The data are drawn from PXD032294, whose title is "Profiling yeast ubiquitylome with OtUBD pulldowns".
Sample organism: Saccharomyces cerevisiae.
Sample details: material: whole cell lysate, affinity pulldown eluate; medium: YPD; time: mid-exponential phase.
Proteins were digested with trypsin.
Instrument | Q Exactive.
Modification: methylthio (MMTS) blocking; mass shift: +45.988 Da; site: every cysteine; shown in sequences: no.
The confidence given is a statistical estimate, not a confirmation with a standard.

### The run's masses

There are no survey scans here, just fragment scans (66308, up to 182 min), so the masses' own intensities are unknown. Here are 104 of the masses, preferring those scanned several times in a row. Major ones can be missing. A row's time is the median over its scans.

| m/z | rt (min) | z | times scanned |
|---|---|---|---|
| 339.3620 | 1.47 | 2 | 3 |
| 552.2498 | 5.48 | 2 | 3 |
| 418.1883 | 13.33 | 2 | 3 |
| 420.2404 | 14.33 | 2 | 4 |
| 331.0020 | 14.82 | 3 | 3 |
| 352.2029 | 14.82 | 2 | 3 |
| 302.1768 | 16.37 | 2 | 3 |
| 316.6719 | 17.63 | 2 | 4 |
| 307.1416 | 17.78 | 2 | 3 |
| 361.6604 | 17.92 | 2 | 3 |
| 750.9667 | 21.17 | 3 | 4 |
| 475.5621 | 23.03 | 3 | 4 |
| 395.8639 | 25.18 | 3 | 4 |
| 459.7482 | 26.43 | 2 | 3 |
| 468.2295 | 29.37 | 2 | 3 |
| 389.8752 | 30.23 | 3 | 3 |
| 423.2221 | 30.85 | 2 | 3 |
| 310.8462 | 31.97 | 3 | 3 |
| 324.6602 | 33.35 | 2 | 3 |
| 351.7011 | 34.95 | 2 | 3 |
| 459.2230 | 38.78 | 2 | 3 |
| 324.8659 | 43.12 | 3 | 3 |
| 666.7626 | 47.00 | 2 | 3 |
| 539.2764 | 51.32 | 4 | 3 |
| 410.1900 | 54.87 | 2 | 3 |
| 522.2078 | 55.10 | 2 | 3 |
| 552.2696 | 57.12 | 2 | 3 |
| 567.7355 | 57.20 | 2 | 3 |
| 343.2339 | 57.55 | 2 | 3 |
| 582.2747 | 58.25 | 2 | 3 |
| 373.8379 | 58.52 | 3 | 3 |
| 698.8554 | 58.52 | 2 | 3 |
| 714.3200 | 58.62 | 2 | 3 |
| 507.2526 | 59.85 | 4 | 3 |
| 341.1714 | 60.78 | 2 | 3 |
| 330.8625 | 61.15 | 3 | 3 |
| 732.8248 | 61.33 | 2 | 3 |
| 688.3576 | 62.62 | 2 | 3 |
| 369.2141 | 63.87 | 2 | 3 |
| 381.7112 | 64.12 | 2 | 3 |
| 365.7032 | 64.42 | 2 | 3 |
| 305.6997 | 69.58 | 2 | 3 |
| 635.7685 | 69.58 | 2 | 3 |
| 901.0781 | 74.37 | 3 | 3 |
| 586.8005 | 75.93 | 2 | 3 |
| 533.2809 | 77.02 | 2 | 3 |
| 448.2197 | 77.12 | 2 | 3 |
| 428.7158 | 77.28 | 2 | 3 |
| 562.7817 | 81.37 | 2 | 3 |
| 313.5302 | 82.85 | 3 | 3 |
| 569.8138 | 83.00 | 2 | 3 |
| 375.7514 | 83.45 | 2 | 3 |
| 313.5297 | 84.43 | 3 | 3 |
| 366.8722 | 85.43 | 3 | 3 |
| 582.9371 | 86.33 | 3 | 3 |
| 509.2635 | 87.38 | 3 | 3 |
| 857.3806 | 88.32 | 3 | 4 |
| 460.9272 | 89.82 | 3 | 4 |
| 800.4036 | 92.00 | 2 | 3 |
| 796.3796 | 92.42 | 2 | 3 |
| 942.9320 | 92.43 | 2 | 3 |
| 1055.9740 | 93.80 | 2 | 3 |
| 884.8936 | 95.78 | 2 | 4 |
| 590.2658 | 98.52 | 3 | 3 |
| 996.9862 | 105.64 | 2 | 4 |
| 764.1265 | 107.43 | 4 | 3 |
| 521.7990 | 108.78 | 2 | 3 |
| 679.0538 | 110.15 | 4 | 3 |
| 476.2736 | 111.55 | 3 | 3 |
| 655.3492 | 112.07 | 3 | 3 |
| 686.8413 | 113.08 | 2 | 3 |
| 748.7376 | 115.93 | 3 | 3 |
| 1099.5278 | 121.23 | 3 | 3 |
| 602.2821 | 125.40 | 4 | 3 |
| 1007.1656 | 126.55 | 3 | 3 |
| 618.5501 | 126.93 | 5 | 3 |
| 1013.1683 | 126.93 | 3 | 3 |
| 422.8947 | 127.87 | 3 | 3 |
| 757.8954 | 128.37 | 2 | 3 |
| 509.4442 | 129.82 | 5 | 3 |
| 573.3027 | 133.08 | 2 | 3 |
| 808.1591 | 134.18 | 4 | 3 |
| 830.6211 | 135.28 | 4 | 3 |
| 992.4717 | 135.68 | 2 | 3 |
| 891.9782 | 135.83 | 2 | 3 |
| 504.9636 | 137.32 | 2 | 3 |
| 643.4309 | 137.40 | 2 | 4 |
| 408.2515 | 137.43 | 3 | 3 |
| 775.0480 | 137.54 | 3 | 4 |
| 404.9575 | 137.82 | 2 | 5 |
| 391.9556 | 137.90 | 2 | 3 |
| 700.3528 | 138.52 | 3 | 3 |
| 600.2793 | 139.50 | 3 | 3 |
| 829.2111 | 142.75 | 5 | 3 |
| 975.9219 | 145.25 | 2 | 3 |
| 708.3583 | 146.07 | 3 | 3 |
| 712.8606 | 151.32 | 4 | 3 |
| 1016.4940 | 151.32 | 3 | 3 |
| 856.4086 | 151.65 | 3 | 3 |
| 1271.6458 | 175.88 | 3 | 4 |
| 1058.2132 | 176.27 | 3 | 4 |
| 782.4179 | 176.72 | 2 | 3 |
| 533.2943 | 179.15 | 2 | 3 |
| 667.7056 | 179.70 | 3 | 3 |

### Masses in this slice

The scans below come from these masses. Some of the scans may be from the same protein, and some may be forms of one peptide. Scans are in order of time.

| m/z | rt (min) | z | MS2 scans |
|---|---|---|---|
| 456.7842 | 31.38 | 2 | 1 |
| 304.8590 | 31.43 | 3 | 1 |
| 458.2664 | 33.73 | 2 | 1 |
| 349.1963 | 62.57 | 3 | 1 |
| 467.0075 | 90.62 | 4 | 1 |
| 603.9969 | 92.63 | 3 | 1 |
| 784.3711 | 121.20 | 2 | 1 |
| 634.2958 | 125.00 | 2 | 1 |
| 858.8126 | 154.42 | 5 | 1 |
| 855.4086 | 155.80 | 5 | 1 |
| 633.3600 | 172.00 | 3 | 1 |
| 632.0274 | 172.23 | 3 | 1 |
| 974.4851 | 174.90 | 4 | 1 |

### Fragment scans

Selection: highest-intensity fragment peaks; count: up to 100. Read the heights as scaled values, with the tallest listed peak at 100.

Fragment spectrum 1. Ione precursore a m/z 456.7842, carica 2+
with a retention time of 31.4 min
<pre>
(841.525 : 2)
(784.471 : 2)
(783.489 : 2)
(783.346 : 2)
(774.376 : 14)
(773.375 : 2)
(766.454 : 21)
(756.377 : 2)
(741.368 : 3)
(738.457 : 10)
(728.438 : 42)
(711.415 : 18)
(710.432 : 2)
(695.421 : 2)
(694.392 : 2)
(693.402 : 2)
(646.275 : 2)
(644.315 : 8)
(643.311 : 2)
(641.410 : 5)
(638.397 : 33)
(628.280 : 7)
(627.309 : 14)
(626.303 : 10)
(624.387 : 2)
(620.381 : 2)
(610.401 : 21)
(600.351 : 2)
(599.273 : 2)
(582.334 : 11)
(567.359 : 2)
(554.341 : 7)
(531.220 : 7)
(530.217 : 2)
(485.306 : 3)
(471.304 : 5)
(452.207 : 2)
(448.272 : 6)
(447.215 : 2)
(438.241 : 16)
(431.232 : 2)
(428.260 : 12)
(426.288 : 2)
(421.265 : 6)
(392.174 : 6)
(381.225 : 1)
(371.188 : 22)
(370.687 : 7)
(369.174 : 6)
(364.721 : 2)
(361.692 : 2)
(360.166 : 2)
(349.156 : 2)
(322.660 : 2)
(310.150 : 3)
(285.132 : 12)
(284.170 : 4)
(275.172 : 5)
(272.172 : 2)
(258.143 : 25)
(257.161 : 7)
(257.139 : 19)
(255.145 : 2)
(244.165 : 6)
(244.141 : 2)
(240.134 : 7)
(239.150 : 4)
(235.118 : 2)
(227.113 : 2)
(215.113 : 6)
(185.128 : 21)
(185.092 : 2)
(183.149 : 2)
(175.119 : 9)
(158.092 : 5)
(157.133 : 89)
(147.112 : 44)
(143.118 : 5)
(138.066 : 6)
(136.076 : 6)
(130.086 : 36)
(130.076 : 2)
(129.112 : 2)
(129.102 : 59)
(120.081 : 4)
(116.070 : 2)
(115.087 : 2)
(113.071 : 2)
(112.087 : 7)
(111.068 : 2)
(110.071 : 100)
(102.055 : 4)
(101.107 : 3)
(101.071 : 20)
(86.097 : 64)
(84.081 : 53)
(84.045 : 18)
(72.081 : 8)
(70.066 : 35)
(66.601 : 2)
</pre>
Possible identities: {"ALSRPIQK": "99%"}
Source protein: Histidine biosynthesis trifunctional protein (HIS4, P00815)
Assignments: 70.066 -> imm P; 84.045 -> imm Q-NH3; 84.081 -> imm K-NH3; 86.097 -> imm L/I; 101.071 -> imm Q; 101.107 -> imm K; 112.087 -> imm R-NH3; 129.102 -> y1-H2O; 129.112 -> imm R; 130.086 -> y1-NH3; 147.112 -> y1; 157.133 -> a2; 185.128 -> b2; 244.141 -> internal SR; 244.165 -> a3; 257.161 -> y2-H2O; 258.143 -> y2-NH3; 275.172 -> y2; 364.721 -> y6^2+; 421.265 -> y7^2+; 428.260 -> b4; 448.272 -> precursor-NH3^2+; 485.306 -> y4; 610.401 -> a6; 620.381 -> b6-H2O; 624.387 -> y5-NH3; 638.397 -> b6; 641.410 -> y5; 710.432 -> y6-H2O; 711.415 -> y6-NH3; 728.438 -> y6; 738.457 -> a7; 766.454 -> b7; 841.525 -> y7
Probable co-eluting peptide: HFGMGPHK (2+, m/z 455.72): 284.170 -> y2; 285.132 -> b2; 381.225 -> y3; 438.241 -> y4; 530.217 -> b5; 626.303 -> y6; 773.375 -> y7

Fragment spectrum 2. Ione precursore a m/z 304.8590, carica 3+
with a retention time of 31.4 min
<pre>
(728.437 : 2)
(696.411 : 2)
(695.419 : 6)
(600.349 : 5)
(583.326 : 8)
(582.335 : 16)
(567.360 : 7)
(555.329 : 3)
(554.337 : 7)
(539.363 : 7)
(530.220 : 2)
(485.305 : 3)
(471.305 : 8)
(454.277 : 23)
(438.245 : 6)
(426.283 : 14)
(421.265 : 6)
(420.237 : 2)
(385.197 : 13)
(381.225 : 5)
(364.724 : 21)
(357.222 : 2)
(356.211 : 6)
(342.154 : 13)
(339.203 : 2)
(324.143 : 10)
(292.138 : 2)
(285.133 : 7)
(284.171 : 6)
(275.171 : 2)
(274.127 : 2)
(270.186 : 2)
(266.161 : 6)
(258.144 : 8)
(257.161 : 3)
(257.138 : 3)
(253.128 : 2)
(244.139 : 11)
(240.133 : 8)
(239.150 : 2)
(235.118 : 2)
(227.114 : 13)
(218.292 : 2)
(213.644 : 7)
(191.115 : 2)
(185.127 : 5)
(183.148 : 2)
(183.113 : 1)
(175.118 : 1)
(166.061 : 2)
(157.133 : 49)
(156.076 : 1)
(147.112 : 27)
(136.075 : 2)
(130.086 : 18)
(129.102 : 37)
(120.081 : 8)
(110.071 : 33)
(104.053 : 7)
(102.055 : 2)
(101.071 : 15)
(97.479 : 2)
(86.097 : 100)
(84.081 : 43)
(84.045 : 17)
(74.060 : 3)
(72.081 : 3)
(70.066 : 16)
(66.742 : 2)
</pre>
The same neutral mass as scan 1, at another charge and at about the same time. Shared peaks include scan 1's b2, y1, y2, y4, y6, y6^2+ and y7^2+.
Possible identities: {"ALSRPIQK": "99%"}
Source protein: Histidine biosynthesis trifunctional protein (HIS4, P00815)
Assignments: 70.066 -> imm P; 74.060 -> y1^2+; 84.045 -> imm Q-NH3; 84.081 -> imm K-NH3; 86.097 -> imm L/I; 101.071 -> imm Q; 129.102 -> y1-H2O; 130.086 -> y1-NH3; 147.112 -> y1; 157.133 -> a2; 185.127 -> b2; 257.161 -> y2-H2O; 258.144 -> y2-NH3; 275.171 -> y2; 339.203 -> internal PIQ; 356.211 -> y6-NH3^2+; 357.222 -> internal LSR; 364.724 -> y6^2+; 421.265 -> y7^2+; 454.277 -> internal LSRP; 485.305 -> y4; 728.437 -> y6
Probable co-eluting peptide: HFGMGPHK (3+, m/z 304.15): 284.171 -> y2; 285.133 -> b2; 342.154 -> b3; 381.225 -> y3; 438.245 -> y4; 530.220 -> b5

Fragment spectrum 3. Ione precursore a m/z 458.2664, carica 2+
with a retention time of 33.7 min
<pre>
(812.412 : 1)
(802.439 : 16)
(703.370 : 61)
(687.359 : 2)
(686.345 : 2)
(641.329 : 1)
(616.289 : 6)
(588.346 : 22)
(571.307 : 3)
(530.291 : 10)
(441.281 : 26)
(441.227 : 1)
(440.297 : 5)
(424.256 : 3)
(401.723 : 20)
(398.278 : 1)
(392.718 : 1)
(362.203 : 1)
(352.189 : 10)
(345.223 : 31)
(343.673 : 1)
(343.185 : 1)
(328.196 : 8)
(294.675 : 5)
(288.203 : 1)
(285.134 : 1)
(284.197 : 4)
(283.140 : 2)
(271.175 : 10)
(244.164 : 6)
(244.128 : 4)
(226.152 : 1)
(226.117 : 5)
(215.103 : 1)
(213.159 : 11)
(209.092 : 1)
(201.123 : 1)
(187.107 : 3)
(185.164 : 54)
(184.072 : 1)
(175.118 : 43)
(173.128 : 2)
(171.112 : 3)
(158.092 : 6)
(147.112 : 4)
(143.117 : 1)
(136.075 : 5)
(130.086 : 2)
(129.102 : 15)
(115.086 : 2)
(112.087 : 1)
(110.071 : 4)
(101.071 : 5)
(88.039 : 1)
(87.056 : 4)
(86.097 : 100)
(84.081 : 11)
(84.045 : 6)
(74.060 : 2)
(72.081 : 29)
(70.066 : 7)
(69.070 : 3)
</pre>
Possible identities: {"IVDKDGIR": "99%"}
Source protein: Proteasome subunit beta type-4 (PRE1, P22141)
Assignments: 72.081 -> imm V; 84.081 -> imm K-NH3; 86.097 -> imm L/I; 88.039 -> imm D; 112.087 -> imm R-NH3; 143.117 -> internal GI-CO; 158.092 -> y1-NH3; 171.112 -> internal GI; 175.118 -> y1; 185.164 -> a2; 187.107 -> internal VD-CO; 213.159 -> b2; 215.103 -> internal VD; 244.128 -> internal DK; 271.175 -> y2-NH3; 288.203 -> y2; 294.675 -> y5^2+; 328.196 -> y3-NH3; 343.185 -> y6-H2O^2+; 343.673 -> y6-NH3^2+; 345.223 -> y3; 352.189 -> y6^2+; 362.203 -> b7-H2O^2+; 392.718 -> y7-H2O^2+; 401.723 -> y7^2+; 571.307 -> b5; 588.346 -> y5; 686.345 -> y6-NH3; 703.370 -> y6; 802.439 -> y7

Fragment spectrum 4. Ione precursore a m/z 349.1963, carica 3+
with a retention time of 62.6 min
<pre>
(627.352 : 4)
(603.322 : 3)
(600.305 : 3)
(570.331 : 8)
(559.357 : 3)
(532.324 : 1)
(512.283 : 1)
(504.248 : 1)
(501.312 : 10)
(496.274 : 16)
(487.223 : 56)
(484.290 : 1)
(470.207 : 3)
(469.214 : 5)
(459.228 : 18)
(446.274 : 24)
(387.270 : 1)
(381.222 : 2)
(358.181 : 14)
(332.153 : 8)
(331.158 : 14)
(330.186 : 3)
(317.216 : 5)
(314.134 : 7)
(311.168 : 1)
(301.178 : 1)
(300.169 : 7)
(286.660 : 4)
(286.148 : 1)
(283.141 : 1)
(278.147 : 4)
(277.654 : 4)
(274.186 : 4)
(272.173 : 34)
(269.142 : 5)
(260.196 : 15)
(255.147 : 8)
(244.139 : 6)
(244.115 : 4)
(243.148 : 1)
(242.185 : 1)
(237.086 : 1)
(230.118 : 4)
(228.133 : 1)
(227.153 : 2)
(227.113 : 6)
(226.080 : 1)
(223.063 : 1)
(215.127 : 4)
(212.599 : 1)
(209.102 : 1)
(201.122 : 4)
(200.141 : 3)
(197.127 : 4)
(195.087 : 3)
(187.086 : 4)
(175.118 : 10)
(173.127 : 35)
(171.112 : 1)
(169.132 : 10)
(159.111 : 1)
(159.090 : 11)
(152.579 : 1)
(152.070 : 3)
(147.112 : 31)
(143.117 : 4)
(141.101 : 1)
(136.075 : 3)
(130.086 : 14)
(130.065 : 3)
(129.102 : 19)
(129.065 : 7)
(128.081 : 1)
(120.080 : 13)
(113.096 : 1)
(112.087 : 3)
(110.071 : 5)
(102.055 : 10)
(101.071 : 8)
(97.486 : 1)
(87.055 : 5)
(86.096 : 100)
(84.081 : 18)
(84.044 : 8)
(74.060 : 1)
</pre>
Possible identities: {"SRNEIWIK": "99%"}
Source protein: Histidine biosynthesis trifunctional protein (HIS4, P00815)
Assignments: 74.060 -> y1^2+; 84.044 -> imm E-H2O; 84.081 -> imm K-NH3; 86.096 -> imm L/I; 87.055 -> imm N; 102.055 -> imm E; 112.087 -> imm R-NH3; 129.102 -> y1-H2O; 130.086 -> y1-NH3; 147.112 -> y1; 159.090 -> imm W; 215.127 -> y3-NH3^2+; 227.113 -> b2-NH3; 242.185 -> y2-H2O; 244.115 -> b4^2+; 244.139 -> b2; 260.196 -> y2; 272.173 -> internal IW-CO; 300.169 -> internal IW; 330.186 -> a3; 358.181 -> b3; 446.274 -> y3; 459.228 -> a4; 469.214 -> b4-H2O; 487.223 -> b4; 559.357 -> y4; 600.305 -> b5

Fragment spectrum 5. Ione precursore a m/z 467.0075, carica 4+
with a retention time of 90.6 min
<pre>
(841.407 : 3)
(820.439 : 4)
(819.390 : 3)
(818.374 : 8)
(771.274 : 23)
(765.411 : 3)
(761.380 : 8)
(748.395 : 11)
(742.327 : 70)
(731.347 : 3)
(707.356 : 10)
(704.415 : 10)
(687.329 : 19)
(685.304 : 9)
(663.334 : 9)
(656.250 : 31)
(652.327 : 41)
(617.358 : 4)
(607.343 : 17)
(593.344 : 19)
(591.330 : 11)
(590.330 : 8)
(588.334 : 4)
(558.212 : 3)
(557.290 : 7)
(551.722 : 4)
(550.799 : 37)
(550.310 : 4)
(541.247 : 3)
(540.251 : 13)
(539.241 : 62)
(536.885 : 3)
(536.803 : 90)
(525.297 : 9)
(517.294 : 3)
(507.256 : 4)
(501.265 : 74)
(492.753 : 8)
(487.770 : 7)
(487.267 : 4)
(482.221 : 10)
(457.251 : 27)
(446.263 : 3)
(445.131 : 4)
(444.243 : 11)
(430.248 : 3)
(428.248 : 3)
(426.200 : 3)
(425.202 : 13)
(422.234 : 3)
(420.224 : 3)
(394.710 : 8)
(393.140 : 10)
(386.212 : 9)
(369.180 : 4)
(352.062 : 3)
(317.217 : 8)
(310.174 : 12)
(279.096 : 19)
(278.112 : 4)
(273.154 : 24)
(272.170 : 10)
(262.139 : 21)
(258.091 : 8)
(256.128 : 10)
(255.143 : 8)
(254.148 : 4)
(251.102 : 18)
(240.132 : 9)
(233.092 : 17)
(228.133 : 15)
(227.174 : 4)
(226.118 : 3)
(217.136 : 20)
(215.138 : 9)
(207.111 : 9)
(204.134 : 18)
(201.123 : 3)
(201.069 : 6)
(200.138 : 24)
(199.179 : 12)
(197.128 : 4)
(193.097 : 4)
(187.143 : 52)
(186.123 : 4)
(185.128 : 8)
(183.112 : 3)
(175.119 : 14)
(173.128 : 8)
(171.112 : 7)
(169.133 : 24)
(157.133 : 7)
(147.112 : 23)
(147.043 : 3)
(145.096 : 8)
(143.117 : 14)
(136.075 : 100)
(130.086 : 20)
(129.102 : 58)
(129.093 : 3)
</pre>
Possible identities: {"SRRPYQVNVLIGGYDK": "99%"}
Source protein: Proteasome subunit beta type-4 (PRE1, P22141)
Assignments: 129.102 -> y1-H2O; 130.086 -> y1-NH3; 136.075 -> imm Y; 147.112 -> y1; 228.133 -> internal IGG; 262.139 -> y2; 278.112 -> internal GGY; 393.140 -> internal GGYD; 394.710 -> b6^2+; 425.202 -> y3; 444.243 -> b7^2+; 482.221 -> y4; 492.753 -> b8-NH3^2+; 501.265 -> b8^2+; 539.241 -> y5; 550.799 -> b9^2+; 607.343 -> b10^2+; 652.327 -> y6; 765.411 -> y7

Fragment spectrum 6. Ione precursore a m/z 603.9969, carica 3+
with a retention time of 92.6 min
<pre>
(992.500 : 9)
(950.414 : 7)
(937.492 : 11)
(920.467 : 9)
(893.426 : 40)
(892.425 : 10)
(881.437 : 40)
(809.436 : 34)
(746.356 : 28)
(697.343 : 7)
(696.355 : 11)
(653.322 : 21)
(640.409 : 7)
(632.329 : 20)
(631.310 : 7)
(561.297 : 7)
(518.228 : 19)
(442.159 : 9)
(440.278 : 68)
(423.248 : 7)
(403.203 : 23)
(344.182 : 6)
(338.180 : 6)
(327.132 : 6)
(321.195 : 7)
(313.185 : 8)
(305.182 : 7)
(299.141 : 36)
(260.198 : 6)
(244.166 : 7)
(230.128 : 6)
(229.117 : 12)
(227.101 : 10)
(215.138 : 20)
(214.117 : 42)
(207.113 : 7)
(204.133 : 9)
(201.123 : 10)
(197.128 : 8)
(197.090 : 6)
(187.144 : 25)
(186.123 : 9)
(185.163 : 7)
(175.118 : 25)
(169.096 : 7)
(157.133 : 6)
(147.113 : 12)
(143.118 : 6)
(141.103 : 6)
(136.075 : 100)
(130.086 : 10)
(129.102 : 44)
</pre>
Possible identities: {"KNKPELYQIDYLGTK": "90%"}
Source protein: Proteasome subunit beta type-4 (PRE1, P22141)
Assignments: 129.102 -> y1-H2O; 130.086 -> y1-NH3; 136.075 -> imm Y; 147.113 -> y1; 186.123 -> b3^2+; 201.123 -> y4-NH3^2+; 305.182 -> y3; 561.297 -> y14^3+; 631.310 -> internal PELYQ; 696.355 -> y6; 809.436 -> y7; 920.467 -> y8-NH3; 937.492 -> y8

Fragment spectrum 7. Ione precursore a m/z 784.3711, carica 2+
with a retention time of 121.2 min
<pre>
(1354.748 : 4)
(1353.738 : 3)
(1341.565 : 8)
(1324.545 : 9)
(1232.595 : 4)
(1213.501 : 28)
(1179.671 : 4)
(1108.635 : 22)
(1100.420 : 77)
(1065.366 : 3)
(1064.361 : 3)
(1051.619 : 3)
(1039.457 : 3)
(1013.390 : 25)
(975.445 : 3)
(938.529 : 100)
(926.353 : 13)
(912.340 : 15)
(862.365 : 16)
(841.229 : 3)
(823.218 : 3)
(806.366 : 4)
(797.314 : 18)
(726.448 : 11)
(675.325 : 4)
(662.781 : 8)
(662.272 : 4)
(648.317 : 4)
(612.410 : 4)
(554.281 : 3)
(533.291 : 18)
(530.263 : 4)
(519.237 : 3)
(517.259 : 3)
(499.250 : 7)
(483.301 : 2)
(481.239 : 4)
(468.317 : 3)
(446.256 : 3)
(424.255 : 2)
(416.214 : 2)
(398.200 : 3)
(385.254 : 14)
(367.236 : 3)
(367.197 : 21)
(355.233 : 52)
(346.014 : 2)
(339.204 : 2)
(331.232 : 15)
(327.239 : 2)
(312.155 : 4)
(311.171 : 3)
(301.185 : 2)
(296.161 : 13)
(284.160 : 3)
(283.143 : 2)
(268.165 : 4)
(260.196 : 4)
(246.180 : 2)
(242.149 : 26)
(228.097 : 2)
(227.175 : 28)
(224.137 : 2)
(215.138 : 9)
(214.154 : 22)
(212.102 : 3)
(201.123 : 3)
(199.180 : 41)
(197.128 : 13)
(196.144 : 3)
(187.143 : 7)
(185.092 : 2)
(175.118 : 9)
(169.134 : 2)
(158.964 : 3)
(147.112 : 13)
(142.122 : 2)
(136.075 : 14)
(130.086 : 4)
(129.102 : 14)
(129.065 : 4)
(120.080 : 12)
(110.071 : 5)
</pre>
Possible identities: {"LLQISTDCDSDALK": "99%"}
Source protein: Histidine biosynthesis trifunctional protein (HIS4, P00815)
Assignments: 129.102 -> y1-H2O; 130.086 -> y1-NH3; 147.112 -> y1; 199.180 -> a2; 201.123 -> internal IS; 214.154 -> internal LQ-CO; 227.175 -> b2; 242.149 -> internal LQ; 260.196 -> y2; 327.239 -> a3; 331.232 -> y3; 355.233 -> b3; 446.256 -> y4; 468.317 -> b4; 533.291 -> y5; 648.317 -> y6; 797.314 -> y7; 912.340 -> y8; 1013.390 -> y9; 1100.420 -> y10; 1213.501 -> y11; 1324.545 -> y12-NH3; 1341.565 -> y12

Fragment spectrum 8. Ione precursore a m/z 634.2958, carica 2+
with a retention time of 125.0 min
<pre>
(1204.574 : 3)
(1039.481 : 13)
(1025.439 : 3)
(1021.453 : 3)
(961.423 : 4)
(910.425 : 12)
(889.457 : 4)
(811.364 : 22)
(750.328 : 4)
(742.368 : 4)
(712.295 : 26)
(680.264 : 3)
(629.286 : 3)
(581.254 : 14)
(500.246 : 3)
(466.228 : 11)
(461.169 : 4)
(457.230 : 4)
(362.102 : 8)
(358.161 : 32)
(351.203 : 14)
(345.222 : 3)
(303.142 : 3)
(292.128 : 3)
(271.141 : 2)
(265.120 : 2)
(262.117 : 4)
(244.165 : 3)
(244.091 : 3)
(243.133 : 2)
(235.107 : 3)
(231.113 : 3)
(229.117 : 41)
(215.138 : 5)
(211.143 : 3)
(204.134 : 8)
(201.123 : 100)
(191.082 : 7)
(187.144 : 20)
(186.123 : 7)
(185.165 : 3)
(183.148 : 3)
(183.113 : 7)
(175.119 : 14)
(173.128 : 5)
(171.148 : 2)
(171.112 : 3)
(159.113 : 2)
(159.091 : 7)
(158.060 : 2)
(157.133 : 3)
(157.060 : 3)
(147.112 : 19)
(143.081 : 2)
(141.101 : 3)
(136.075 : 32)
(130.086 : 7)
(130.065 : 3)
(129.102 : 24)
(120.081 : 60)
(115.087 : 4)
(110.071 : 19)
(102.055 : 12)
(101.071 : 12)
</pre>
Possible identities: {"DIEVVMDDFGK": "99%"}
Source protein: Small ribosomal subunit protein uS11m (MRPS18, P42847)
Assignments: 102.055 -> imm E; 120.081 -> imm F; 129.102 -> y1-H2O; 130.086 -> y1-NH3; 147.112 -> y1; 186.123 -> y2-H2O; 201.123 -> a2; 204.134 -> y2; 215.138 -> internal IE-CO; 229.117 -> b2; 243.133 -> internal IE; 351.203 -> y3; 358.161 -> b3; 362.102 -> internal MDD; 457.230 -> b4; 461.169 -> internal VMDD; 466.228 -> y4; 581.254 -> y5; 712.295 -> y6; 811.364 -> y7; 910.425 -> y8; 1021.453 -> y9-H2O; 1039.481 -> y9

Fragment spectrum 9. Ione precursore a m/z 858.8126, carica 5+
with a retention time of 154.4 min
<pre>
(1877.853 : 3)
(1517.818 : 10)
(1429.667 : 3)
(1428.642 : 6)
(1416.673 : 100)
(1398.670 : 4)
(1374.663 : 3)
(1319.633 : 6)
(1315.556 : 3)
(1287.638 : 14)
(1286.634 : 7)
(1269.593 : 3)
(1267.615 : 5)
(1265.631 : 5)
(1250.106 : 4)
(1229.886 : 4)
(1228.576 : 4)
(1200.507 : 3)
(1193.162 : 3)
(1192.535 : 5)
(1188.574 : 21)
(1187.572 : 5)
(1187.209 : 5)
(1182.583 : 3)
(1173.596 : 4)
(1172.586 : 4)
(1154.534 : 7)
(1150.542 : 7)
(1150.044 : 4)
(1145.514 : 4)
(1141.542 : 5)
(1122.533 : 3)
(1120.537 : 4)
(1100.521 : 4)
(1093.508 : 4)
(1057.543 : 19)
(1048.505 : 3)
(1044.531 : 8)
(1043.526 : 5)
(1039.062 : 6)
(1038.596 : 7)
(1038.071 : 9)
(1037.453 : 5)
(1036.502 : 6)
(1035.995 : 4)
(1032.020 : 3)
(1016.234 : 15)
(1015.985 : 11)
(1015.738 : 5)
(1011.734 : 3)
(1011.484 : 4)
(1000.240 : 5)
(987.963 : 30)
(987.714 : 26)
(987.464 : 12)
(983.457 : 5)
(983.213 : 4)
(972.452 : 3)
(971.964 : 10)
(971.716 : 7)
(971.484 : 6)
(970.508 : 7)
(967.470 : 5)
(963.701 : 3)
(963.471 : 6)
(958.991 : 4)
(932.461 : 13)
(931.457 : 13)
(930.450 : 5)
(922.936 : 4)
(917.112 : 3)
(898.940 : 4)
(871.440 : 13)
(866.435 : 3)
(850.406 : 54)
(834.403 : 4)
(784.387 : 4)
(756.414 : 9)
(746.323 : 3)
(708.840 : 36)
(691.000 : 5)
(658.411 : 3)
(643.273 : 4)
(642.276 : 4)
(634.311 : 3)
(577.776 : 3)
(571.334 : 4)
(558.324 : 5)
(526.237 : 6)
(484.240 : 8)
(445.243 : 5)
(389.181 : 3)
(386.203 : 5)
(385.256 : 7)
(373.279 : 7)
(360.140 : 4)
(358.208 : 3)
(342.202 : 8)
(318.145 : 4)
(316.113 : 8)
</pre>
Possible identities: {"VELPYGAHGYSGFYTFSLLDHHYRPDM(+15.99)TTEEGLDLLK at M+2": "90%"}
Source protein: Proteasome subunit beta type-4 (PRE1, P22141)
Assignments: 342.202 -> b3; 373.279 -> y3; 658.411 -> y6; 691.000 -> y17^3+; 898.940 -> y15^2+; 967.470 -> y16^2+; 1035.995 -> y17^2+; 1036.502 -> y17^2+ isotope; 1093.508 -> y18^2+; 1100.521 -> b20-H2O^2+; 1141.542 -> y19-NH3^2+; 1150.044 -> y19^2+; 1150.542 -> y19^2+ isotope; 1229.886 -> b32^3+; 1250.106 -> y21^2+; 1265.631 -> y11

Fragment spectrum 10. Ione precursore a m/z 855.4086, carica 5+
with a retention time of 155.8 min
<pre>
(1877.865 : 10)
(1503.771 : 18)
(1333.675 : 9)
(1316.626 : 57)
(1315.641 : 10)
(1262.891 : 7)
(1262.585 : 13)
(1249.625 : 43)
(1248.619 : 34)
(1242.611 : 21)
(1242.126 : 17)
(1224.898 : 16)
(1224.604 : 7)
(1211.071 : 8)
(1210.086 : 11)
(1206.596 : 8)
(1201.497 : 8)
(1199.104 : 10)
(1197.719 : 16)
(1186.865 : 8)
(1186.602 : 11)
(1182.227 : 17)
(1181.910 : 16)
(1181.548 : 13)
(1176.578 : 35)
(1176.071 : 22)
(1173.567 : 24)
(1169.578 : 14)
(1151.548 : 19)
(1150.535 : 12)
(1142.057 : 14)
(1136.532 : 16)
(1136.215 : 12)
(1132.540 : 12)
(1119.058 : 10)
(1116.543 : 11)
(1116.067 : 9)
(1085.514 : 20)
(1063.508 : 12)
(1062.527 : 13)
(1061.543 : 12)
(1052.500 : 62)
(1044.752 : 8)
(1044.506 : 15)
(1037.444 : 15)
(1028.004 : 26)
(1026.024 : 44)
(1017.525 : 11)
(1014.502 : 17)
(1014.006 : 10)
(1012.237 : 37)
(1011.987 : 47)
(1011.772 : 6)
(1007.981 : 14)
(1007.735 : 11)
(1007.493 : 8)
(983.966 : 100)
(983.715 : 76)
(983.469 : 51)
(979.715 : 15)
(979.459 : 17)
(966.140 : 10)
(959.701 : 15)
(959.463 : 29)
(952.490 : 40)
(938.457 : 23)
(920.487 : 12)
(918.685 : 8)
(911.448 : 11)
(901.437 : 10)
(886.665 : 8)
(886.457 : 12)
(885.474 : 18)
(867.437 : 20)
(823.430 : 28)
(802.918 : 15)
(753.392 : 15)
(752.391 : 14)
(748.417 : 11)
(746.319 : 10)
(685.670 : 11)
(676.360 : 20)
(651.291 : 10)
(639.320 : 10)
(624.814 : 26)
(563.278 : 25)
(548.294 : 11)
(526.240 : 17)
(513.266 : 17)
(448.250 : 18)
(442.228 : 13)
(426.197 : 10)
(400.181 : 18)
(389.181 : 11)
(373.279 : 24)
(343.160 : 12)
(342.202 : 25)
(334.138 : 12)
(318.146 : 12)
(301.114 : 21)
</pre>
Possible identities: {"VELPYGAHGYSGFYTFSLLDHHYRPDMTTEEGLDLLK at M+1": "90%"}
Source protein: Proteasome subunit beta type-4 (PRE1, P22141)
Assignments: 342.202 -> b3; 373.279 -> y3; 685.670 -> y17^3+; 867.437 -> b8; 959.463 -> y16^2+; 1014.502 -> y25^3+; 1028.004 -> y17^2+; 1062.527 -> y27^3+; 1085.514 -> y18^2+; 1142.057 -> y19^2+; 1181.548 -> y30^3+; 1242.126 -> y21^2+; 1249.625 -> y11; 1315.641 -> y22^2+

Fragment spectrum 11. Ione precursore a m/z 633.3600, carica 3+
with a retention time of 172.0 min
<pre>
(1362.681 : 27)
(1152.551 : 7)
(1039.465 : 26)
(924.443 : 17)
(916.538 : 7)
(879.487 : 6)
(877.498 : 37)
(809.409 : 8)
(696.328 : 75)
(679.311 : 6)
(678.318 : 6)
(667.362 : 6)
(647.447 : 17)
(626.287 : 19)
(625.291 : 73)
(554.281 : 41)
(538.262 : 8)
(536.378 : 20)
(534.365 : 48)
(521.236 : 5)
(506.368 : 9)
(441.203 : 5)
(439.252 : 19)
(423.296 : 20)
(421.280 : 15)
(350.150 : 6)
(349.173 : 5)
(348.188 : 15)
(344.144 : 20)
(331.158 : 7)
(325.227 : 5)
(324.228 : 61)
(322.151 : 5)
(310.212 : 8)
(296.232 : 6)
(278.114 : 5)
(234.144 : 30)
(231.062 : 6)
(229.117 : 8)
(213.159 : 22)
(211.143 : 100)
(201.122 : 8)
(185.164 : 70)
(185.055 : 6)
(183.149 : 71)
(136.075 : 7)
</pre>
Possible identities: {"VLPILPLIDDLASW(+3.99)NSK": "90%"}
Source protein: Histidine biosynthesis trifunctional protein (HIS4, P00815)
Assignments: 183.149 -> internal LP-CO; 185.164 -> a2; 201.122 -> internal ID-CO; 211.143 -> internal LP; 213.159 -> b2; 229.117 -> internal ID; 231.062 -> internal DD; 234.144 -> y2; 278.114 -> internal SW(+3.99); 310.212 -> b3; 324.228 -> internal LPI; 331.158 -> y3-NH3; 344.144 -> internal IDD; 348.188 -> y3; 421.280 -> internal PILP; 423.296 -> b4; 439.252 -> internal PLID; 521.236 -> y4-NH3; 534.365 -> internal PILPL; 536.378 -> b5; 538.262 -> y4; 554.281 -> internal PLIDD; 625.291 -> y5; 647.447 -> internal PILPLI; 667.362 -> internal PLIDDL; 678.318 -> y6-H2O; 696.328 -> y6; 809.409 -> y7; 924.443 -> y8; 1039.465 -> y9; 1152.551 -> y10; 1362.681 -> y12

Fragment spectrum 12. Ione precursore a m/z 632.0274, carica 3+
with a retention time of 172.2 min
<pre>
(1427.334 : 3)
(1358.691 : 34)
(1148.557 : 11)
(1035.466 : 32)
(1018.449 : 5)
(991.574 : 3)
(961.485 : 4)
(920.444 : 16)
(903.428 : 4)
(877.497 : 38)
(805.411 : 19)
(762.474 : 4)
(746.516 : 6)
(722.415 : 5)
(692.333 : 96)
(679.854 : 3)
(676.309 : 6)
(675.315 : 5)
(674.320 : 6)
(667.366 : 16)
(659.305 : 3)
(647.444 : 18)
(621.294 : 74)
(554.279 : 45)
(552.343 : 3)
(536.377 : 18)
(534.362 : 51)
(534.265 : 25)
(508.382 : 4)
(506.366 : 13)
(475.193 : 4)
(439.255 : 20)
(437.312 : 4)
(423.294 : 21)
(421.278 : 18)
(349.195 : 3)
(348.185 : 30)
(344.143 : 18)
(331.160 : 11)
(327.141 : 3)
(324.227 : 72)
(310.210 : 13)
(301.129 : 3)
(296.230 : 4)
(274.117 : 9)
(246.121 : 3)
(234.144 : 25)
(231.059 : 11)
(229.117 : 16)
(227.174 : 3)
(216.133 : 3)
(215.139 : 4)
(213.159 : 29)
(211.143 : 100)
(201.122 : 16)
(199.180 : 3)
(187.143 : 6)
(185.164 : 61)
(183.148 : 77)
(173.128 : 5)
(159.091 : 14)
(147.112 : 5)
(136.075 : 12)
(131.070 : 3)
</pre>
Relative to scan 11, this peptide measures about 4.00 Da lighter. Recurring here: that scan's b2, b3, b4, b5, y2 and y3. Shifted by that mass: scan 11's y4 to 534.265, y5 to 621.294, y6 to 692.333, y7 to 805.411, y8 to 920.444.
Possible identities: {"VLPILPLIDDLASWNSK": "99%"}
Source protein: Histidine biosynthesis trifunctional protein (HIS4, P00815)
Assignments: 147.112 -> y1; 159.091 -> imm W; 183.148 -> internal LP-CO; 185.164 -> a2; 199.180 -> internal IL-CO; 201.122 -> internal ID-CO; 211.143 -> internal LP; 213.159 -> b2; 216.133 -> y2-H2O; 227.174 -> internal IL; 229.117 -> internal ID; 231.059 -> internal DD; 234.144 -> y2; 246.121 -> internal SW-CO; 274.117 -> internal SW; 301.129 -> internal WN; 310.210 -> b3; 324.227 -> internal LPI; 331.160 -> y3-NH3; 344.143 -> internal IDD; 348.185 -> y3; 421.278 -> internal PILP; 423.294 -> b4; 437.312 -> internal LPIL; 439.255 -> internal PLID; 475.193 -> internal SWNS; 508.382 -> a5; 534.265 -> y4; 534.362 -> internal PILPL; 536.377 -> b5; 554.279 -> internal PLIDD; 621.294 -> y5; 647.444 -> internal PILPLI; 667.366 -> internal PLIDDL; 674.320 -> y6-H2O; 675.315 -> y6-NH3; 679.854 -> y12^2+; 692.333 -> y6; 746.516 -> b7; 805.411 -> y7; 903.428 -> y8-NH3; 920.444 -> y8; 1018.449 -> y9-NH3; 1035.466 -> y9; 1148.557 -> y10; 1358.691 -> y12

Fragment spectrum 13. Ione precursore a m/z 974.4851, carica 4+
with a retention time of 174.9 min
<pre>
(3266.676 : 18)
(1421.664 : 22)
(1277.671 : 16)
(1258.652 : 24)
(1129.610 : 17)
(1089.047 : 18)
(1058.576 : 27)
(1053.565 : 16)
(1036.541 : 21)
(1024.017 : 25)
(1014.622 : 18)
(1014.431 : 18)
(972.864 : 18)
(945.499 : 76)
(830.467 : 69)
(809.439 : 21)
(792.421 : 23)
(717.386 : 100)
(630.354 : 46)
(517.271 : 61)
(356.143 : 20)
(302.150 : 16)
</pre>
Possible identities: {"LSNPVLNAPFPEEYFEGLTEEMKEALDLSIENVR at M+1": "90%"}
Source protein: Histidine biosynthesis trifunctional protein (HIS4, P00815)
Assignments: 356.143 -> internal PEE; 517.271 -> y4; 630.354 -> y5; 717.386 -> y6; 792.421 -> b8-NH3; 809.439 -> b8; 830.467 -> y7; 945.499 -> y8; 1024.017 -> y18^2+; 1036.541 -> b10-NH3; 1053.565 -> b10; 1058.576 -> y9; 1129.610 -> y10; 1258.652 -> y11

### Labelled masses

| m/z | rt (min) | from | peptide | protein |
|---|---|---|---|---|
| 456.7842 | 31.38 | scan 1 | ALSRPIQK | HIS4 |
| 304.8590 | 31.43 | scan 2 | ALSRPIQK | HIS4 |
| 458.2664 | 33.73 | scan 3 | IVDKDGIR | PRE1 |
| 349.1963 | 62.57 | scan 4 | SRNEIWIK | HIS4 |
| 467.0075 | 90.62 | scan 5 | SRRPYQVNVLIGGYDK | PRE1 |
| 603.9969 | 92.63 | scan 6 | KNKPELYQIDYLGTK | PRE1 |
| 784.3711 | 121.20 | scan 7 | LLQISTDCDSDALK | HIS4 |
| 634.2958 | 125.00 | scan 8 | DIEVVMDDFGK | MRPS18 |
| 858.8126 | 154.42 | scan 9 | VELPYGAHGYSGFYTFSLLDHHYRPDM(+15.99)TTEEGLDLLK at M+2 | PRE1 |
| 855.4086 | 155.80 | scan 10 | VELPYGAHGYSGFYTFSLLDHHYRPDMTTEEGLDLLK at M+1 | PRE1 |
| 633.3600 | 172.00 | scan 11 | VLPILPLIDDLASW(+3.99)NSK | HIS4 |
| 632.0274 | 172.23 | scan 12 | VLPILPLIDDLASWNSK | HIS4 |
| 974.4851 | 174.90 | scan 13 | LSNPVLNAPFPEEYFEGLTEEMKEALDLSIENVR at M+1 | HIS4 |

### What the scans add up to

- Scans 1, 2, 4, 7, 11, 12 and 13: 5 peptides of Histidine biosynthesis trifunctional protein (HIS4, P00815). These scans cover residues 2-18, 189-196, 206-219, 373-380 and 415-448 of its 799 residues.
- Scans 3, 5, 6, 9 and 10: 4 peptides of Proteasome subunit beta type-4 (PRE1, P22141). These scans cover residues 94-109, 111-162 and 183-190 of its 198 residues.